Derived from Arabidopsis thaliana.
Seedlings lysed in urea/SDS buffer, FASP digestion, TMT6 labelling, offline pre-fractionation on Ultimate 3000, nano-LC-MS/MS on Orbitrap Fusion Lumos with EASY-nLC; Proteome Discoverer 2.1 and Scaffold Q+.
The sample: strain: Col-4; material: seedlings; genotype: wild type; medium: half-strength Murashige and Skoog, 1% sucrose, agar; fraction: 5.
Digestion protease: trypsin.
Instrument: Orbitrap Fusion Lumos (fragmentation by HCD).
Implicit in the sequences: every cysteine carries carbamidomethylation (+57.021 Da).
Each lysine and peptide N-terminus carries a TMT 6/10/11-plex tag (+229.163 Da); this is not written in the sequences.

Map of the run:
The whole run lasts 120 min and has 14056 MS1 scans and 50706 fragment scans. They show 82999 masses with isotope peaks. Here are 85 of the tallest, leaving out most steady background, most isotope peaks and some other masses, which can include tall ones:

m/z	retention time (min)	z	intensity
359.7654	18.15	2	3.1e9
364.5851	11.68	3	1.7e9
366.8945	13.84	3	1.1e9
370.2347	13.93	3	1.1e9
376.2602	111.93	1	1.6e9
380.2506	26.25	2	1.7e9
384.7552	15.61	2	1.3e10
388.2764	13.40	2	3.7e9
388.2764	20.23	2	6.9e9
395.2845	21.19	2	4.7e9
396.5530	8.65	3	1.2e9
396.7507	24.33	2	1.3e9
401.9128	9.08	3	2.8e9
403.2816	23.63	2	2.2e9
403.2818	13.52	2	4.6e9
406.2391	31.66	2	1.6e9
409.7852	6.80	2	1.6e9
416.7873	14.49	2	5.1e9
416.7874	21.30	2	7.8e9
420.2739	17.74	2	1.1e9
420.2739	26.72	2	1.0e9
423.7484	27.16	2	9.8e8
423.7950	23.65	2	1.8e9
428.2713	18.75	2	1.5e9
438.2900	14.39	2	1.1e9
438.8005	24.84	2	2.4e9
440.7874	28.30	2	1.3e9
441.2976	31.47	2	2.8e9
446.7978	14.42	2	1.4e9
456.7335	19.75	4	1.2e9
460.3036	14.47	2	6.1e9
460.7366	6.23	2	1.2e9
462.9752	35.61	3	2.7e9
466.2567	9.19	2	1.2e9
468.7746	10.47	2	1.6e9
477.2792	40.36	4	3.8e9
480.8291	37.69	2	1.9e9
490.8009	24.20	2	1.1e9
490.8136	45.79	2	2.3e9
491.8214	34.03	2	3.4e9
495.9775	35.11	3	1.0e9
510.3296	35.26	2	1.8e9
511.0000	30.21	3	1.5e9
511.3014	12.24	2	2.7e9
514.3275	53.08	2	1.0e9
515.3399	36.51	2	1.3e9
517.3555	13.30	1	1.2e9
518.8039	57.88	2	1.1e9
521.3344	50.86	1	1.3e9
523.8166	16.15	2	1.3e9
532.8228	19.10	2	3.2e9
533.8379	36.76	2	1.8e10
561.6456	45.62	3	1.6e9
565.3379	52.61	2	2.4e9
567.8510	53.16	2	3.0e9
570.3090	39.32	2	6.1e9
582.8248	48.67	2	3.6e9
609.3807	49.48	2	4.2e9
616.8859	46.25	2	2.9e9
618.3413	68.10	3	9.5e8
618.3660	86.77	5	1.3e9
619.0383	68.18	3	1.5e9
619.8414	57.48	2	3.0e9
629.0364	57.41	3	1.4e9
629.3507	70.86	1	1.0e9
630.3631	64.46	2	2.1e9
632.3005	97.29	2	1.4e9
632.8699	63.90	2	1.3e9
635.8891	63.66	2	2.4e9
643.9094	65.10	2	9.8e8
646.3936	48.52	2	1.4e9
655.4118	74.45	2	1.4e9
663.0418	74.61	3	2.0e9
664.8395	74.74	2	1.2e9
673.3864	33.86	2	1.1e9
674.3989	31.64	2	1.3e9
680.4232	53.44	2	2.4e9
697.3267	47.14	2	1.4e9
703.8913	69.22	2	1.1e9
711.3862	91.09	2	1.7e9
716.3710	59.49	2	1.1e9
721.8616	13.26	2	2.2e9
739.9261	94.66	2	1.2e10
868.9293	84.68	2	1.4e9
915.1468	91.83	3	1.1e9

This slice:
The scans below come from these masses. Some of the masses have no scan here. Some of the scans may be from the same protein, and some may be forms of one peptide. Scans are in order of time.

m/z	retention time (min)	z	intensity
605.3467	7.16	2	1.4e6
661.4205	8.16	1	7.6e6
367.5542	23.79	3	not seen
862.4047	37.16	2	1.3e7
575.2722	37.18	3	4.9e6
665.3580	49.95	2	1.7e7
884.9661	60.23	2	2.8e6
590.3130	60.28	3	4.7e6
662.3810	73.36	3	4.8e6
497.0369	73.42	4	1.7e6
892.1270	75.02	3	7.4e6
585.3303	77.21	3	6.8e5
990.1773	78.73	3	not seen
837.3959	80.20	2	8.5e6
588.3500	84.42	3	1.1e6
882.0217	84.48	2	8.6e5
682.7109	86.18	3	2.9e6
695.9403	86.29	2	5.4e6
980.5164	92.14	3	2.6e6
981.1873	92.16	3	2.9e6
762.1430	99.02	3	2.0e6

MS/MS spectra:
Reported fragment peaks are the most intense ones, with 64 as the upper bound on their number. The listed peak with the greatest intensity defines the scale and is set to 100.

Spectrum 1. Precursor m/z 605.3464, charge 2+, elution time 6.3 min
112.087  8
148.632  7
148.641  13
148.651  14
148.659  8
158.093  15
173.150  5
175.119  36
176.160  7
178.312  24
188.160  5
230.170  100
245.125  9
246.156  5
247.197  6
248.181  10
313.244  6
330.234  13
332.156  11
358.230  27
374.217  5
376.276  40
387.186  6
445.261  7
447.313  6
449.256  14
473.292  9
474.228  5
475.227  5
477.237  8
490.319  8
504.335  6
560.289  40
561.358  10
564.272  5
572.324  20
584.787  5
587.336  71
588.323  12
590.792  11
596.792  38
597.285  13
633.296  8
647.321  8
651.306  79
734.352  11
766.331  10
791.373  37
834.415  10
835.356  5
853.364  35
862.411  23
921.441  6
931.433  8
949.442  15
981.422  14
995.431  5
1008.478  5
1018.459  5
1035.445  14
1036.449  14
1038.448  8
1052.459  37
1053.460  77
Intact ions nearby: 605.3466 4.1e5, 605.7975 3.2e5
Leading candidate: unassigned
Several fragments fit a peptide of similar m/z: QSDSSGASSR, 2+, precursor 605.80. Ions: y1 175.119, b2 445.261, b3 560.289, y6 564.272, b4 647.321, y7 651.306, b5 734.352, y8 766.331, b6 791.373, y9 853.364, b7 862.411, b8 949.442

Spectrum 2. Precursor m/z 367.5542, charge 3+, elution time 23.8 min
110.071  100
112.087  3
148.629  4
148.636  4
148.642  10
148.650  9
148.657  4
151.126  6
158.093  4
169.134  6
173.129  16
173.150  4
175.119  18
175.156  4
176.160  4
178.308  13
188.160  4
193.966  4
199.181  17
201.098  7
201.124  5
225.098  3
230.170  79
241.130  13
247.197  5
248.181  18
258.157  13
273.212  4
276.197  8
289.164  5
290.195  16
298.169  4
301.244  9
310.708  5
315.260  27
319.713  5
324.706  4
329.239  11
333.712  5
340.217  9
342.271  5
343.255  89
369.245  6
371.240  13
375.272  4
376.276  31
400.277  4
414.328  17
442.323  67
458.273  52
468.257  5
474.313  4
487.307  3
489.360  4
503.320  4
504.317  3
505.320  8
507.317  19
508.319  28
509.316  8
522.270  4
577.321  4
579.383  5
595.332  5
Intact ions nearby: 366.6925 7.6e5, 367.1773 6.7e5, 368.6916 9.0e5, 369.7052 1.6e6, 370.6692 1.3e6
Leading candidate: LVHSIM[Oxidation]R
Estimated confidence: 95%
Source protein: Eukaryotic translation initiation factor 2 subunit alpha homolog (At2g40290, Q9SIZ2) (or a close relative)
Fragment assignments:
175.119 → y1
522.270 → y4
343.255 → b1
442.323 → b2
579.383 → b3
290.195 → b3++
333.712 → b4++
158.093 → y1-NH3
258.157 → y2-CH4SO
371.240 → y3-CH4SO
458.273 → y4-CH4SO
595.332 → y5-CH4SO
324.706 → b4-H2O++
315.260 → a1
414.328 → a2
173.129 → internal SI-CO
201.124 → internal SI
225.098 → internal HS
110.071 → imm. H
112.087 → imm. R-NH3
230.170 → tag ion

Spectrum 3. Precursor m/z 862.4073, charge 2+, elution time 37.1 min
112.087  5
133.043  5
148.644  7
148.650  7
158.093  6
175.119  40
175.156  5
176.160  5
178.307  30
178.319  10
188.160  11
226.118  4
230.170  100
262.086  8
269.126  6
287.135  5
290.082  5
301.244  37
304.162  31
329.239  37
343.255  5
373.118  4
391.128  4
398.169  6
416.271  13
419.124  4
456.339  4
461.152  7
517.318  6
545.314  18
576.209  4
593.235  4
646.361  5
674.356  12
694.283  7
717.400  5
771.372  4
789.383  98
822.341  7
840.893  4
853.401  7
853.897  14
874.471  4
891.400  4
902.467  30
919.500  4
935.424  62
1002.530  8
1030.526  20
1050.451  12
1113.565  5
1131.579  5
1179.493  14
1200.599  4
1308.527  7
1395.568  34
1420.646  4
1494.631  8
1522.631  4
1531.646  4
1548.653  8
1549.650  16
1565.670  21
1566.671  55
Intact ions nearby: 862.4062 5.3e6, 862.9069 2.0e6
Leading candidate: VSEEDIQTCEER
Estimated confidence: 99%
Source protein: Eukaryotic translation initiation factor 2 subunit alpha homolog (At2g40290, Q9SIZ2)
Fragment assignments:
175.119 → y1
304.162 → y2
593.235 → y4
694.283 → y5
822.341 → y6
935.424 → y7
1050.451 → y8
1179.493 → y9
1308.527 → y10
1395.568 → y11
329.239 → b1
416.271 → b2
545.314 → b3
674.356 → b4
789.383 → b5
902.467 → b6
1030.526 → b7
1131.579 → b8
1420.646 → b10
158.093 → y1-NH3
287.135 → y2-NH3
576.209 → y4-NH3
771.372 → b5-H2O
1113.565 → b8-H2O
301.244 → a1
517.318 → a3
646.361 → a4
874.471 → a6
1002.530 → a7
853.401 → p-H2O++
853.897 → p-NH3++
262.086 → internal TC
290.082 → internal CE
373.118 → internal TCE-H2O
391.128 → internal TCE
419.124 → internal CEE
461.152 → internal SEED
112.087 → imm. R-NH3
133.043 → imm. C(cam)
230.170 → tag ion

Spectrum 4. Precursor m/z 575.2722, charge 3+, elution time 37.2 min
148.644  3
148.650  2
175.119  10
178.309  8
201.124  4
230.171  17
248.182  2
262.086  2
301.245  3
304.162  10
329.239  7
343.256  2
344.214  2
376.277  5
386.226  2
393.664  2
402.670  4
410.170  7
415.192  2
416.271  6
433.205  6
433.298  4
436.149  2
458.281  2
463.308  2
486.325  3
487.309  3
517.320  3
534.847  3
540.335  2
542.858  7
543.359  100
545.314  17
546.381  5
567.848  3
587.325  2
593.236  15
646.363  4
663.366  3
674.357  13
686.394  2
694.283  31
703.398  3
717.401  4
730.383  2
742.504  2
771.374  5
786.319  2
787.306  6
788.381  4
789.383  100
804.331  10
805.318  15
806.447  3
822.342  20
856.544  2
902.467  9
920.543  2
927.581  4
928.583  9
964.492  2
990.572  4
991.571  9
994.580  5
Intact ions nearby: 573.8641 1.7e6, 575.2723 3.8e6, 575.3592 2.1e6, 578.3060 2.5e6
The same neutral mass as scan 3, at another charge and at about the same time. Recurring here: that scan's b4, b5, b6, y1, y2, y4, y5 and y6.
Leading candidate: VSEEDIQTCEER
Estimated confidence: 99%
Source protein: Eukaryotic translation initiation factor 2 subunit alpha homolog (At2g40290, Q9SIZ2)
Fragment assignments:
175.119 → y1
304.162 → y2
433.205 → y3
593.236 → y4
694.283 → y5
822.342 → y6
329.239 → b1
416.271 → b2
545.314 → b3
674.357 → b4
789.383 → b5
902.467 → b6
415.192 → y3-H2O
804.331 → y6-H2O
805.318 → y6-NH3
402.670 → y6-H2O++
771.374 → b5-H2O
301.245 → a1
517.320 → a3
646.363 → a4
262.086 → internal TC
230.171 → tag ion

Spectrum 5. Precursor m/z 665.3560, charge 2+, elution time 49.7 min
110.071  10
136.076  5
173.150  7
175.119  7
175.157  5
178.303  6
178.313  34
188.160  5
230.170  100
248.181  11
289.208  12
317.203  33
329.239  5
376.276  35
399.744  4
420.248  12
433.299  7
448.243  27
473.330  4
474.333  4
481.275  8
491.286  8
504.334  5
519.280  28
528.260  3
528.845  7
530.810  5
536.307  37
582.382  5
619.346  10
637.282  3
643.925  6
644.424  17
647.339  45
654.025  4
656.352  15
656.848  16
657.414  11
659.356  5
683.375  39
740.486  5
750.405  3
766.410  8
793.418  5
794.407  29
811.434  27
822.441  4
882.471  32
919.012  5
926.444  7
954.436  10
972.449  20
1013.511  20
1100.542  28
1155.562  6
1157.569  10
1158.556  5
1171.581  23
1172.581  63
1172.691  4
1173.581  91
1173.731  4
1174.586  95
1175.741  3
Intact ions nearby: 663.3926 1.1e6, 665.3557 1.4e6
Leading candidate: SMAQFCK
Estimated confidence: 99%
Source protein: Protein HOTHEAD (HTH, Q9S746)
Fragment assignments:
376.276 → y1
536.307 → y2
683.375 → y3
811.434 → y4
882.471 → y5
1013.511 → y6
317.203 → b1
448.243 → b2
519.280 → b3
647.339 → b4
794.407 → b5
954.436 → b6
289.208 → a1
420.248 → a2
491.286 → a3
619.346 → a4
766.410 → a5
926.444 → a6
656.352 → p-H2O++
656.848 → p-NH3++
230.170 → tag ion

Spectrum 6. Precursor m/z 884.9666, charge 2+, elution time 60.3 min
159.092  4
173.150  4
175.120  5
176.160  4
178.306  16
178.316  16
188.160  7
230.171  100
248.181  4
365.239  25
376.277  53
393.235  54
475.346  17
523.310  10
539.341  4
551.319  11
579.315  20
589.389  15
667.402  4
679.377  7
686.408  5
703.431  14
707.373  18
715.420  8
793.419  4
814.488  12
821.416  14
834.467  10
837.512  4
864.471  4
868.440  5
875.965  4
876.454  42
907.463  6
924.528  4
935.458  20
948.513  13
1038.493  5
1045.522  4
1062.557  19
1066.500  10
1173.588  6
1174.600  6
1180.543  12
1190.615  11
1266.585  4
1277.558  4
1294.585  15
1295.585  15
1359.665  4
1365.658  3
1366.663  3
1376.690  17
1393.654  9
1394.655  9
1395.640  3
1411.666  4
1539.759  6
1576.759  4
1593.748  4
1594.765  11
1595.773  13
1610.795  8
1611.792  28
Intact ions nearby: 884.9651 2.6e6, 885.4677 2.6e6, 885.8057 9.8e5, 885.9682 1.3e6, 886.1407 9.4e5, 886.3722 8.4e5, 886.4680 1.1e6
Leading candidate: YWQNNMNNVK
Estimated confidence: 99%
Source protein: Flowering time control protein FY (FY, Q6NLV4)
Fragment assignments:
376.277 → y1
475.346 → y2
589.389 → y3
703.431 → y4
834.467 → y5
948.513 → y6
1062.557 → y7
1190.615 → y8
1376.690 → y9
393.235 → b1
579.315 → b2
707.373 → b3
821.416 → b4
935.458 → b5
1066.500 → b6
1180.543 → b7
1294.585 → b8
1393.654 → b9
686.408 → y4-NH3
1173.588 → y8-NH3
1359.665 → y9-NH3
1277.558 → b8-NH3
365.239 → a1
551.319 → a2
679.377 → a3
793.419 → a4
907.463 → a5
1266.585 → a8
1365.658 → a9
875.965 → p-H2O++
876.454 → p-NH3++
159.092 → imm. W
230.171 → tag ion
1174.600 → y8-NH3 M+1
1295.585 → b8 M+1
1366.663 → a9 M+1
1394.655 → b9 M+1

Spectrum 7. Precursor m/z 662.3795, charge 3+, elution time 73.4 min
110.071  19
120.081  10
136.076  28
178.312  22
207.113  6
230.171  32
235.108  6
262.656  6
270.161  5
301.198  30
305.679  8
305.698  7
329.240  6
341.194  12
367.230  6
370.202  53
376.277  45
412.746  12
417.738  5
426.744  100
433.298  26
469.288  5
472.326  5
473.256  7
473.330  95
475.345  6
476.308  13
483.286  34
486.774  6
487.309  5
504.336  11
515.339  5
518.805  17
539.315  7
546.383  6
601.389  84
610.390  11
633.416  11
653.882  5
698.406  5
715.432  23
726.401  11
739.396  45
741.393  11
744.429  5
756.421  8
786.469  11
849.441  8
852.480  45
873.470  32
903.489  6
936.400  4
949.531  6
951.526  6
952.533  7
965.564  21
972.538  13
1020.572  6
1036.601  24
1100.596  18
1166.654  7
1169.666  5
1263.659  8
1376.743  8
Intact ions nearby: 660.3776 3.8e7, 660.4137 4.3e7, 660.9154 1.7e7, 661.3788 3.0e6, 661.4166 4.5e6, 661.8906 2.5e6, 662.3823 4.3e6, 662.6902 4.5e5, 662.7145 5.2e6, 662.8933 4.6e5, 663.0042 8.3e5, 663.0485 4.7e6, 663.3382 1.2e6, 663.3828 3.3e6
Leading candidate: HTAAELLAYANPQK
Estimated confidence: 99%
Source protein: Protein HOTHEAD (HTH, Q9S746)
Fragment assignments:
376.277 → y1
504.336 → y2
601.389 → y3
301.198 → y3++
715.432 → y4
786.469 → y5
949.531 → y6
1020.572 → y7
367.230 → b1
539.315 → b3
270.161 → b3++
305.679 → b4++
739.396 → b5
370.202 → b5++
852.480 → b6
426.744 → b6++
965.564 → b7
483.286 → b7++
1036.601 → b8
518.805 → b8++
487.309 → y2-NH3
698.406 → y4-NH3
417.738 → b6-H2O++
207.113 → internal AY-CO
235.108 → internal AY
110.071 → imm. H
136.076 → imm. Y
230.171 → tag ion
Another precursor seems to contribute: VFPNGEVQYLHPK, 3+, precursor 662.71. Ions: y2 473.330, b2 476.308, y3 610.390, b5 744.429, b6 873.470, b7 972.538, b8 1100.596, b9 1263.659, b10 1376.743

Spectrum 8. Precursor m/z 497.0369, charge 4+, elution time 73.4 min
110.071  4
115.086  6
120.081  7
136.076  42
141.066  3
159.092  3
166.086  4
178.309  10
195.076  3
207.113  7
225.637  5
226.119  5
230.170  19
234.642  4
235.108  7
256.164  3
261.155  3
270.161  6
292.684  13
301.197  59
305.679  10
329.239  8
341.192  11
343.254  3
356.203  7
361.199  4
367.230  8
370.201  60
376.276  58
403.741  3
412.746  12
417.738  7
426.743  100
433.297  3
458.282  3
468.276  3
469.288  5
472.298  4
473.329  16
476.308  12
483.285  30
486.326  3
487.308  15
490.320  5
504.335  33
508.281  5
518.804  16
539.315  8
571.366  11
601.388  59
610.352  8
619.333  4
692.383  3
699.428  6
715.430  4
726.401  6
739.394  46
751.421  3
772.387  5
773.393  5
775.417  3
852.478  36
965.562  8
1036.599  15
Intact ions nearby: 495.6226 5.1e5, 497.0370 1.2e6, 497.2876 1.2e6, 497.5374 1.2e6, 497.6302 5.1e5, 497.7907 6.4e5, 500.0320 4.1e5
The same neutral mass as scan 7, in a different charge state and at about the same time. Shared peaks include that scan's b7++, b8, b8++, y1, y2, y3, y3++ and y4.
Leading candidate: HTAAELLAYANPQK
Estimated confidence: 99%
Source protein: Protein HOTHEAD (HTH, Q9S746)
Fragment assignments:
376.276 → y1
504.335 → y2
601.388 → y3
301.197 → y3++
715.430 → y4
367.230 → b1
468.276 → b2
234.642 → b2++
539.315 → b3
270.161 → b3++
610.352 → b4
305.679 → b4++
739.394 → b5
370.201 → b5++
852.478 → b6
426.743 → b6++
965.562 → b7
483.285 → b7++
1036.599 → b8
518.804 → b8++
486.326 → y2-H2O
487.308 → y2-NH3
292.684 → y3-NH3++
225.637 → b2-H2O++
261.155 → b3-H2O++
361.199 → b5-H2O++
417.738 → b6-H2O++
207.113 → internal AY-CO
226.119 → internal PQ
235.108 → internal AY
110.071 → imm. H
136.076 → imm. Y
230.170 → tag ion

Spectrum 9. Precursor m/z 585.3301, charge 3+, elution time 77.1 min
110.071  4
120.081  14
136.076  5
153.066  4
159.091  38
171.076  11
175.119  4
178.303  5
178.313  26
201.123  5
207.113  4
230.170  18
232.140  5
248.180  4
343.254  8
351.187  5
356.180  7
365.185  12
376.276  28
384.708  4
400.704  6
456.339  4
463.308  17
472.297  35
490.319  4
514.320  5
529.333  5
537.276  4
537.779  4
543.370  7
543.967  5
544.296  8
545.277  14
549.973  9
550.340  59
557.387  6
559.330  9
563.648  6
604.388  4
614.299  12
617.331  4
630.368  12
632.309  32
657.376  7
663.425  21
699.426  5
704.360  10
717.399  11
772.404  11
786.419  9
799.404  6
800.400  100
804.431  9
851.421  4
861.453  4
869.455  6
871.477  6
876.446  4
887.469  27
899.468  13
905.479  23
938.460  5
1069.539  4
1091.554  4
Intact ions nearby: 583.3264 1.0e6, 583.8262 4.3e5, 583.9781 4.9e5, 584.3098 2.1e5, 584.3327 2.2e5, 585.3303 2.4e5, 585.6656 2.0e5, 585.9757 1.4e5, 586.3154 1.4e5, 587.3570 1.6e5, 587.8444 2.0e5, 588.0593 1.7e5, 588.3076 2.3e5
Leading candidate: TDIASSTWLSSK
Estimated confidence: 99%
Source protein: Probable serine/threonine-protein kinase PBL11 (PBL11, P43293)
Fragment assignments:
376.276 → y1
463.308 → y2
550.340 → y3
663.425 → y4
559.330 → b3
630.368 → b4
717.399 → b5
804.431 → b6
905.479 → b7
1091.554 → b8
786.419 → b6-H2O
887.469 → b7-H2O
159.091 → imm. W
230.170 → tag ion

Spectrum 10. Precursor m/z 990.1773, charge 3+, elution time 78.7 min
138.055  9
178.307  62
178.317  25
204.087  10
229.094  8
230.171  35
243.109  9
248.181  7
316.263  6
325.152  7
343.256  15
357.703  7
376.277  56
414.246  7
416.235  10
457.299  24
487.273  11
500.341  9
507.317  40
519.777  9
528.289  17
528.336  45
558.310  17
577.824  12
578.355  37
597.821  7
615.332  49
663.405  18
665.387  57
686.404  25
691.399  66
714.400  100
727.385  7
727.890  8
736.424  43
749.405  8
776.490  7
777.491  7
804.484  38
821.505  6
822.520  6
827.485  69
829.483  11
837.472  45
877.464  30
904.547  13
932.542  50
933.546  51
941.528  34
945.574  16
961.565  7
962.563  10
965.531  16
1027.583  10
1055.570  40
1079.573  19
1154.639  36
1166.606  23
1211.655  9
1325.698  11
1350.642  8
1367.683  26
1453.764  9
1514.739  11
Leading candidate: GEAAGVINNVGNQFSNSNQTASAMK via the M+1 peak
Estimated confidence: 90%
Source protein: Protein REPRESSOR OF SILENCING 3 (ROS3, Q9FGT1)
Fragment assignments:
376.277 → y1
507.317 → y2
578.355 → y3
665.387 → y4
736.424 → y5
837.472 → y6
965.531 → y7
1079.573 → y8
1166.606 → y9
1367.683 → y11
1514.739 → y12
416.235 → b2
487.273 → b3
558.310 → b4
615.332 → b5
714.400 → b6
827.485 → b7
941.528 → b8
1055.570 → b9
1154.639 → b10
1211.655 → b11
1325.698 → b12
1453.764 → b13
686.404 → a6
229.094 → internal NN
243.109 → internal NQ
230.171 → tag ion

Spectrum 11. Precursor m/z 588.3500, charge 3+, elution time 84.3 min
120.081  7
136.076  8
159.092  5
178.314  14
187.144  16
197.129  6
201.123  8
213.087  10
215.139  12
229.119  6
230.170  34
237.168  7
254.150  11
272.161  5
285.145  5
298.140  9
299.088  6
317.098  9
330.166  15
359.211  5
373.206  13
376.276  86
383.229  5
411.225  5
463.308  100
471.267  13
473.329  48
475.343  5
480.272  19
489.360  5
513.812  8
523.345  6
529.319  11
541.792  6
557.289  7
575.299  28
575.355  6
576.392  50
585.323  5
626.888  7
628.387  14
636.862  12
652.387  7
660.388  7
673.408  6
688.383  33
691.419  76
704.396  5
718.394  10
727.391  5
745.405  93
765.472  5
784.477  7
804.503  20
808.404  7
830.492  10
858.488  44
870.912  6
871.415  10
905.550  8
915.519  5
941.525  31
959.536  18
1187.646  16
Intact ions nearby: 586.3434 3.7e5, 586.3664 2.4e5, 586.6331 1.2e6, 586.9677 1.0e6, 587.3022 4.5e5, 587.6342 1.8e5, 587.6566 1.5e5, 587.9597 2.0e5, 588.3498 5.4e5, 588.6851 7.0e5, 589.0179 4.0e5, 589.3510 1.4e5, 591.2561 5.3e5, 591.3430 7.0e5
Leading candidate: NSGSLGLTLDLSK
Estimated confidence: 99%
Source protein: Non-specific lipid transfer protein GPI-anchored 11 (LTPG11, Q9ZQI8)
Fragment assignments:
376.276 → y1
463.308 → y2
576.392 → y3
691.419 → y4
804.503 → y5
905.550 → y6
575.299 → b4
688.383 → b5
745.405 → b6
858.488 → b7
959.536 → b8
1187.646 → b10
673.408 → y4-H2O
557.289 → b4-H2O
727.391 → b6-H2O
941.525 → b8-H2O
660.388 → a5
830.492 → a7
187.144 → internal LT-CO
197.129 → internal LT-H2O
201.123 → internal SL
215.139 → internal LT
229.119 → internal LD
254.150 → internal GLT-H2O
272.161 → internal GLT
330.166 → internal TLD
230.170 → tag ion

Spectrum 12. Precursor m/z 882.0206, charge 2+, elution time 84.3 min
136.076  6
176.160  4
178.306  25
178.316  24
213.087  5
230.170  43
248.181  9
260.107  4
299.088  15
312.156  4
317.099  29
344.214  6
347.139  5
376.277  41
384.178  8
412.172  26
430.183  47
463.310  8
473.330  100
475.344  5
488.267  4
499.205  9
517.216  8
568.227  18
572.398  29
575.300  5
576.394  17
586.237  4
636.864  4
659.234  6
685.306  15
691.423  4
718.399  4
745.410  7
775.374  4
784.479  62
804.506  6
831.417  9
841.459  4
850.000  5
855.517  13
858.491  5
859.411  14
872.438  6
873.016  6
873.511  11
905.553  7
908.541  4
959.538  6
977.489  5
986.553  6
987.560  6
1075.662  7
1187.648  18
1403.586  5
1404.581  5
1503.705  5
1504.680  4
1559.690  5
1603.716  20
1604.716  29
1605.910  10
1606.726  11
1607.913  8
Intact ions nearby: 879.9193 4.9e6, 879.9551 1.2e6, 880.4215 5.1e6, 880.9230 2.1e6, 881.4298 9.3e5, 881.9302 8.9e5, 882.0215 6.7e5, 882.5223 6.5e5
The same neutral mass as scan 11, at another charge and at about the same time. The peaks in common include scan 11's b8, b10, y1, y2, y3, y4, y5 and y6.
Leading candidate: NSGSLGLTLDLSK
Estimated confidence: 99%
Source protein: Non-specific lipid transfer protein GPI-anchored 11 (LTPG11, Q9ZQI8)
Fragment assignments:
376.277 → y1
463.310 → y2
576.394 → y3
691.423 → y4
804.506 → y5
905.553 → y6
1075.662 → y8
344.214 → b1
488.267 → b3
575.300 → b4
745.410 → b6
858.491 → b7
959.538 → b8
1187.648 → b10
841.459 → b7-NH3
873.016 → p-H2O++
873.511 → p-NH3++
230.170 → tag ion

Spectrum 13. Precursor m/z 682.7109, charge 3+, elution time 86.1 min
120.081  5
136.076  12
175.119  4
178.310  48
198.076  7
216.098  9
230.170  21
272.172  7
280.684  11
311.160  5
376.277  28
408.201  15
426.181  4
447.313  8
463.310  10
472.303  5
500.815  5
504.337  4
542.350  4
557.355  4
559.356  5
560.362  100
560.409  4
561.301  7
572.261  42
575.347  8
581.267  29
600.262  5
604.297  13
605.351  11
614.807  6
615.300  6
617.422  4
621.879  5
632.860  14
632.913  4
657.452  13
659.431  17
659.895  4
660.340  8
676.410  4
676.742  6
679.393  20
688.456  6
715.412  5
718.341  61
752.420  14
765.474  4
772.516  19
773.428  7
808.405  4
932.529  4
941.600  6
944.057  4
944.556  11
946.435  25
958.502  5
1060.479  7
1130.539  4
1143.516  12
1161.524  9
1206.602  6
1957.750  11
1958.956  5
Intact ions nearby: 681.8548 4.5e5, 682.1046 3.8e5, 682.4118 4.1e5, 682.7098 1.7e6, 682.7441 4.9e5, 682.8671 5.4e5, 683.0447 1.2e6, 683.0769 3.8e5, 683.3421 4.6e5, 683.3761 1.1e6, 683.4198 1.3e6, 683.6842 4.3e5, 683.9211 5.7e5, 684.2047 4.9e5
Leading candidate: GMADNPMNTILVPSK
Estimated confidence: 99%
Source protein: Protein HOTHEAD (HTH, Q9S746)
Fragment assignments:
376.277 → y1
463.310 → y2
560.362 → y3
280.684 → y3++
659.431 → y4
772.516 → y5
604.297 → b4
718.341 → b5
946.435 → b7
1060.479 → b8
1161.524 → b9
542.350 → y3-H2O
272.172 → y3-NH3++
1143.516 → b9-H2O
216.098 → internal NT
230.170 → tag ion

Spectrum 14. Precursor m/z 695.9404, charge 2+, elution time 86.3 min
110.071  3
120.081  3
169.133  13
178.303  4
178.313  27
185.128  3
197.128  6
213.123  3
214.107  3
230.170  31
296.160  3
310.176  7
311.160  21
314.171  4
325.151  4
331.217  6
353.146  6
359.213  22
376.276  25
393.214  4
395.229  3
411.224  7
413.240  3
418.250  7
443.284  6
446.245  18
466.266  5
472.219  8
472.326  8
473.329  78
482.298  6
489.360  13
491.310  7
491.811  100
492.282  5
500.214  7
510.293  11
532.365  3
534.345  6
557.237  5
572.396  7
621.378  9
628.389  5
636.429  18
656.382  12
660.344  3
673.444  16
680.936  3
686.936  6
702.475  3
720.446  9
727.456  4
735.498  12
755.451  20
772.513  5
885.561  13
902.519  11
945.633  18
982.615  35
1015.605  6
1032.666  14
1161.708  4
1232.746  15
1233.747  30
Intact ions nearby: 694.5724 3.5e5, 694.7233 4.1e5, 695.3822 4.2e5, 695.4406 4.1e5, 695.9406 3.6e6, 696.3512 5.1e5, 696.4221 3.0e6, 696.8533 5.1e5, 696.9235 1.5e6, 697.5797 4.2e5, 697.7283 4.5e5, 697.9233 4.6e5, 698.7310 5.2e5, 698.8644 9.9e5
Leading candidate: ESPIVFLK
Estimated confidence: 99%
Source protein: Long chain base biosynthesis protein 1 (LCB1, Q94IB8)
Fragment assignments:
376.276 → y1
489.360 → y2
636.429 → y3
735.498 → y4
945.633 → y6
1032.666 → y7
359.213 → b1
446.245 → b2
656.382 → b4
755.451 → b5
902.519 → b6
1015.605 → b7
331.217 → a1
418.250 → a2
628.389 → a4
727.456 → a5
686.936 → p-H2O++
120.081 → imm. F
230.170 → tag ion

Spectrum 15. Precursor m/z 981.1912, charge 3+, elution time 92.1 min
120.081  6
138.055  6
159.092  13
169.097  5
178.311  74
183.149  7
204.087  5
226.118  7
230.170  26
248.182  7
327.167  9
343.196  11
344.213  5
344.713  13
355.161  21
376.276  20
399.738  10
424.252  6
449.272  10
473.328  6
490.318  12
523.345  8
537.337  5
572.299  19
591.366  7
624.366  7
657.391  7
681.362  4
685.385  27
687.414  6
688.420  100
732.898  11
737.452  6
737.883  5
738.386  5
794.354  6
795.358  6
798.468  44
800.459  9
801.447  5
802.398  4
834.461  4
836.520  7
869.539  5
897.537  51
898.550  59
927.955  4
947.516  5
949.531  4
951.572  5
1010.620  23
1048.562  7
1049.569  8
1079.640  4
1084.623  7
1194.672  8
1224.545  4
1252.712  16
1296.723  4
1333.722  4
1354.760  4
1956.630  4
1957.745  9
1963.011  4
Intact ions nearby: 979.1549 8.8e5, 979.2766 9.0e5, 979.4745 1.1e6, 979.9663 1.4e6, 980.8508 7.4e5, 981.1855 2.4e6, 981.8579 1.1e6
Leading candidate: GHLSLVNTNVDDNPSVTFNYFK via the M+2 peak
Estimated confidence: 85%
Runners-up: something else, probability 15%
Source protein: Protein HOTHEAD (HTH, Q9S746)
Fragment assignments:
376.276 → y1
523.345 → y2
800.459 → y4
947.516 → y5
1048.562 → y6
424.252 → b2
537.337 → b3
624.366 → b4
737.452 → b5
836.520 → b6
681.362 → b11-H2O++
120.081 → imm. F
230.170 → tag ion
1049.569 → y6 M+1

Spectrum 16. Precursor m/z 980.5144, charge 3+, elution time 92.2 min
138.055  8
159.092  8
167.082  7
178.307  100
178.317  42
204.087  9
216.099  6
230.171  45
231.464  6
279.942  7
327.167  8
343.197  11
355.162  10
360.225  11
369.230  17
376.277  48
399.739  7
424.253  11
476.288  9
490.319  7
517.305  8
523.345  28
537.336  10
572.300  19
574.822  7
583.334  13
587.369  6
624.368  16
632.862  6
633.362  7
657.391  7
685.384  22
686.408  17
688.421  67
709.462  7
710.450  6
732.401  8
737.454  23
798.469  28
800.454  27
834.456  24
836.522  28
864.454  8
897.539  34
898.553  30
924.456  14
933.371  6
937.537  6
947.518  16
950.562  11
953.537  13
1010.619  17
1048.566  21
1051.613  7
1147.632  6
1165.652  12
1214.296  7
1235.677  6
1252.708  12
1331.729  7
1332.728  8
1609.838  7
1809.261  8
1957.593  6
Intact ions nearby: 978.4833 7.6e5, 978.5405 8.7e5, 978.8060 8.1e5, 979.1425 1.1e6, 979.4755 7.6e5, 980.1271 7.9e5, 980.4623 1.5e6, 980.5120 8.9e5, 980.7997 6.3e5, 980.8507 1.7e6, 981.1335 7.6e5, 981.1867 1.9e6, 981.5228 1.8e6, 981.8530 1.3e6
Leading candidate: GHLSLVNTNVDDNPSVTFNYFK
Estimated confidence: 99%
Source protein: Protein HOTHEAD (HTH, Q9S746)
Fragment assignments:
376.277 → y1
523.345 → y2
686.408 → y3
800.454 → y4
947.518 → y5
1048.566 → y6
1147.632 → y7
1331.729 → y9
424.253 → b2
537.336 → b3
624.368 → b4
737.454 → b5
369.230 → b5++
836.522 → b6
950.562 → b7
1051.613 → b8
1165.652 → b9
583.334 → b9++
632.862 → b10++
360.225 → b5-H2O++
517.305 → b8-H2O++
574.822 → b9-NH3++
709.462 → a5
230.171 → tag ion
633.362 → b10++ M+1
1332.728 → y9 M+1

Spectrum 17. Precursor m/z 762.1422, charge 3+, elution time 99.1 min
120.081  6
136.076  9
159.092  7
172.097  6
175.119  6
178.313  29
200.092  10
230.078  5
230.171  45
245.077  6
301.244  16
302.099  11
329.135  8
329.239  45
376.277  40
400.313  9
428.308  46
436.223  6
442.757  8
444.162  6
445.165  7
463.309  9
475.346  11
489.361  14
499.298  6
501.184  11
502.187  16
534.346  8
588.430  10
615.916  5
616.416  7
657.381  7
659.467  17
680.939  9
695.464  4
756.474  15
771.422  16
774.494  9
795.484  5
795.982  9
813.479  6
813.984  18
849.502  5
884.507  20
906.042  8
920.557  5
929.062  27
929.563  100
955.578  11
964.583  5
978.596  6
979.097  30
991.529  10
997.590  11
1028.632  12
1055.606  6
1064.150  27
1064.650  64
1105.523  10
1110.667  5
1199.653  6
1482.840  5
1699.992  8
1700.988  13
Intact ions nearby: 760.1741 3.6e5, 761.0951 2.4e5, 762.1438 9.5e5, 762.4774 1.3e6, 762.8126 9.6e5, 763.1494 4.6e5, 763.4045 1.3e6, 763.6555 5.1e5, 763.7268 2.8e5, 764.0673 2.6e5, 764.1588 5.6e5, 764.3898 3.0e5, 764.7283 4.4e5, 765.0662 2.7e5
Leading candidate: VVPAVTEEVKDALVK
Estimated confidence: 99%
Source protein: Eukaryotic translation initiation factor 2 subunit alpha homolog (At2g40290, Q9SIZ2)
Fragment assignments:
376.277 → y1
475.346 → y2
588.430 → y3
659.467 → y4
774.494 → y5
615.916 → y7++
795.484 → y10++
929.062 → y13++
978.596 → y14++
329.239 → b1
428.308 → b2
695.464 → b5
813.479 → b11++
301.244 → a1
400.313 → a2
756.474 → p-NH3+++
230.171 → tag ion
795.982 → y10++ M+1

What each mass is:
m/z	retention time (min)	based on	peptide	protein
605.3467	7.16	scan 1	unassigned	-
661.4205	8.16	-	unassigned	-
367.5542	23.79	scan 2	LVHSIM[Oxidation]R	At2g40290 (or a close relative)
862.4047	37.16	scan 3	VSEEDIQTCEER	At2g40290
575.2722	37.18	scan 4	VSEEDIQTCEER	At2g40290
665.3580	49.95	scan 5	SMAQFCK	HTH
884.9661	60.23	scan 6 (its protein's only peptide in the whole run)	YWQNNMNNVK	FY (rests on one peptide)
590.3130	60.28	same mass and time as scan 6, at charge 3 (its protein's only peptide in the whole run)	YWQNNMNNVK	FY (rests on one peptide)
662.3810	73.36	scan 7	HTAAELLAYANPQK	HTH
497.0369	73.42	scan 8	HTAAELLAYANPQK	HTH
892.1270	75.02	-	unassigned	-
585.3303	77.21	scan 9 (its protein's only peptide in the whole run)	TDIASSTWLSSK	PBL11 (rests on one peptide)
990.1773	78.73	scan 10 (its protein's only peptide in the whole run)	GEAAGVINNVGNQFSNSNQTASAMK via the M+1 peak	ROS3 (rests on one peptide)
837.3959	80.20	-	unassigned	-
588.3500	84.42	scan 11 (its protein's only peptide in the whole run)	NSGSLGLTLDLSK	LTPG11 (rests on one peptide)
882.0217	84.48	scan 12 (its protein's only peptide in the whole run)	NSGSLGLTLDLSK	LTPG11 (rests on one peptide)
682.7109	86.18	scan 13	GMADNPMNTILVPSK	HTH
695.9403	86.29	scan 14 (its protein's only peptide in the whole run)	ESPIVFLK	LCB1 (rests on one peptide)
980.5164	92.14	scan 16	GHLSLVNTNVDDNPSVTFNYFK	HTH
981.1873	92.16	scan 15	GHLSLVNTNVDDNPSVTFNYFK via the M+2 peak	HTH
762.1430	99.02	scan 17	VVPAVTEEVKDALVK	At2g40290

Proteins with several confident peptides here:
- Scans 2, 3, 4 and 17: 3 peptides of Eukaryotic translation initiation factor 2 subunit alpha homolog (At2g40290, Q9SIZ2). These scans cover residues 94-105, 111-117 and 180-194 of its 344 residues. 1 of the peptides could also come from a close relative.
- Scans 5, 7, 8, 13, 15 and 16: 4 peptides of Protein HOTHEAD (HTH, Q9S746). These scans cover residues 228-241, 330-344, 435-456 and 515-521 of its 594 residues.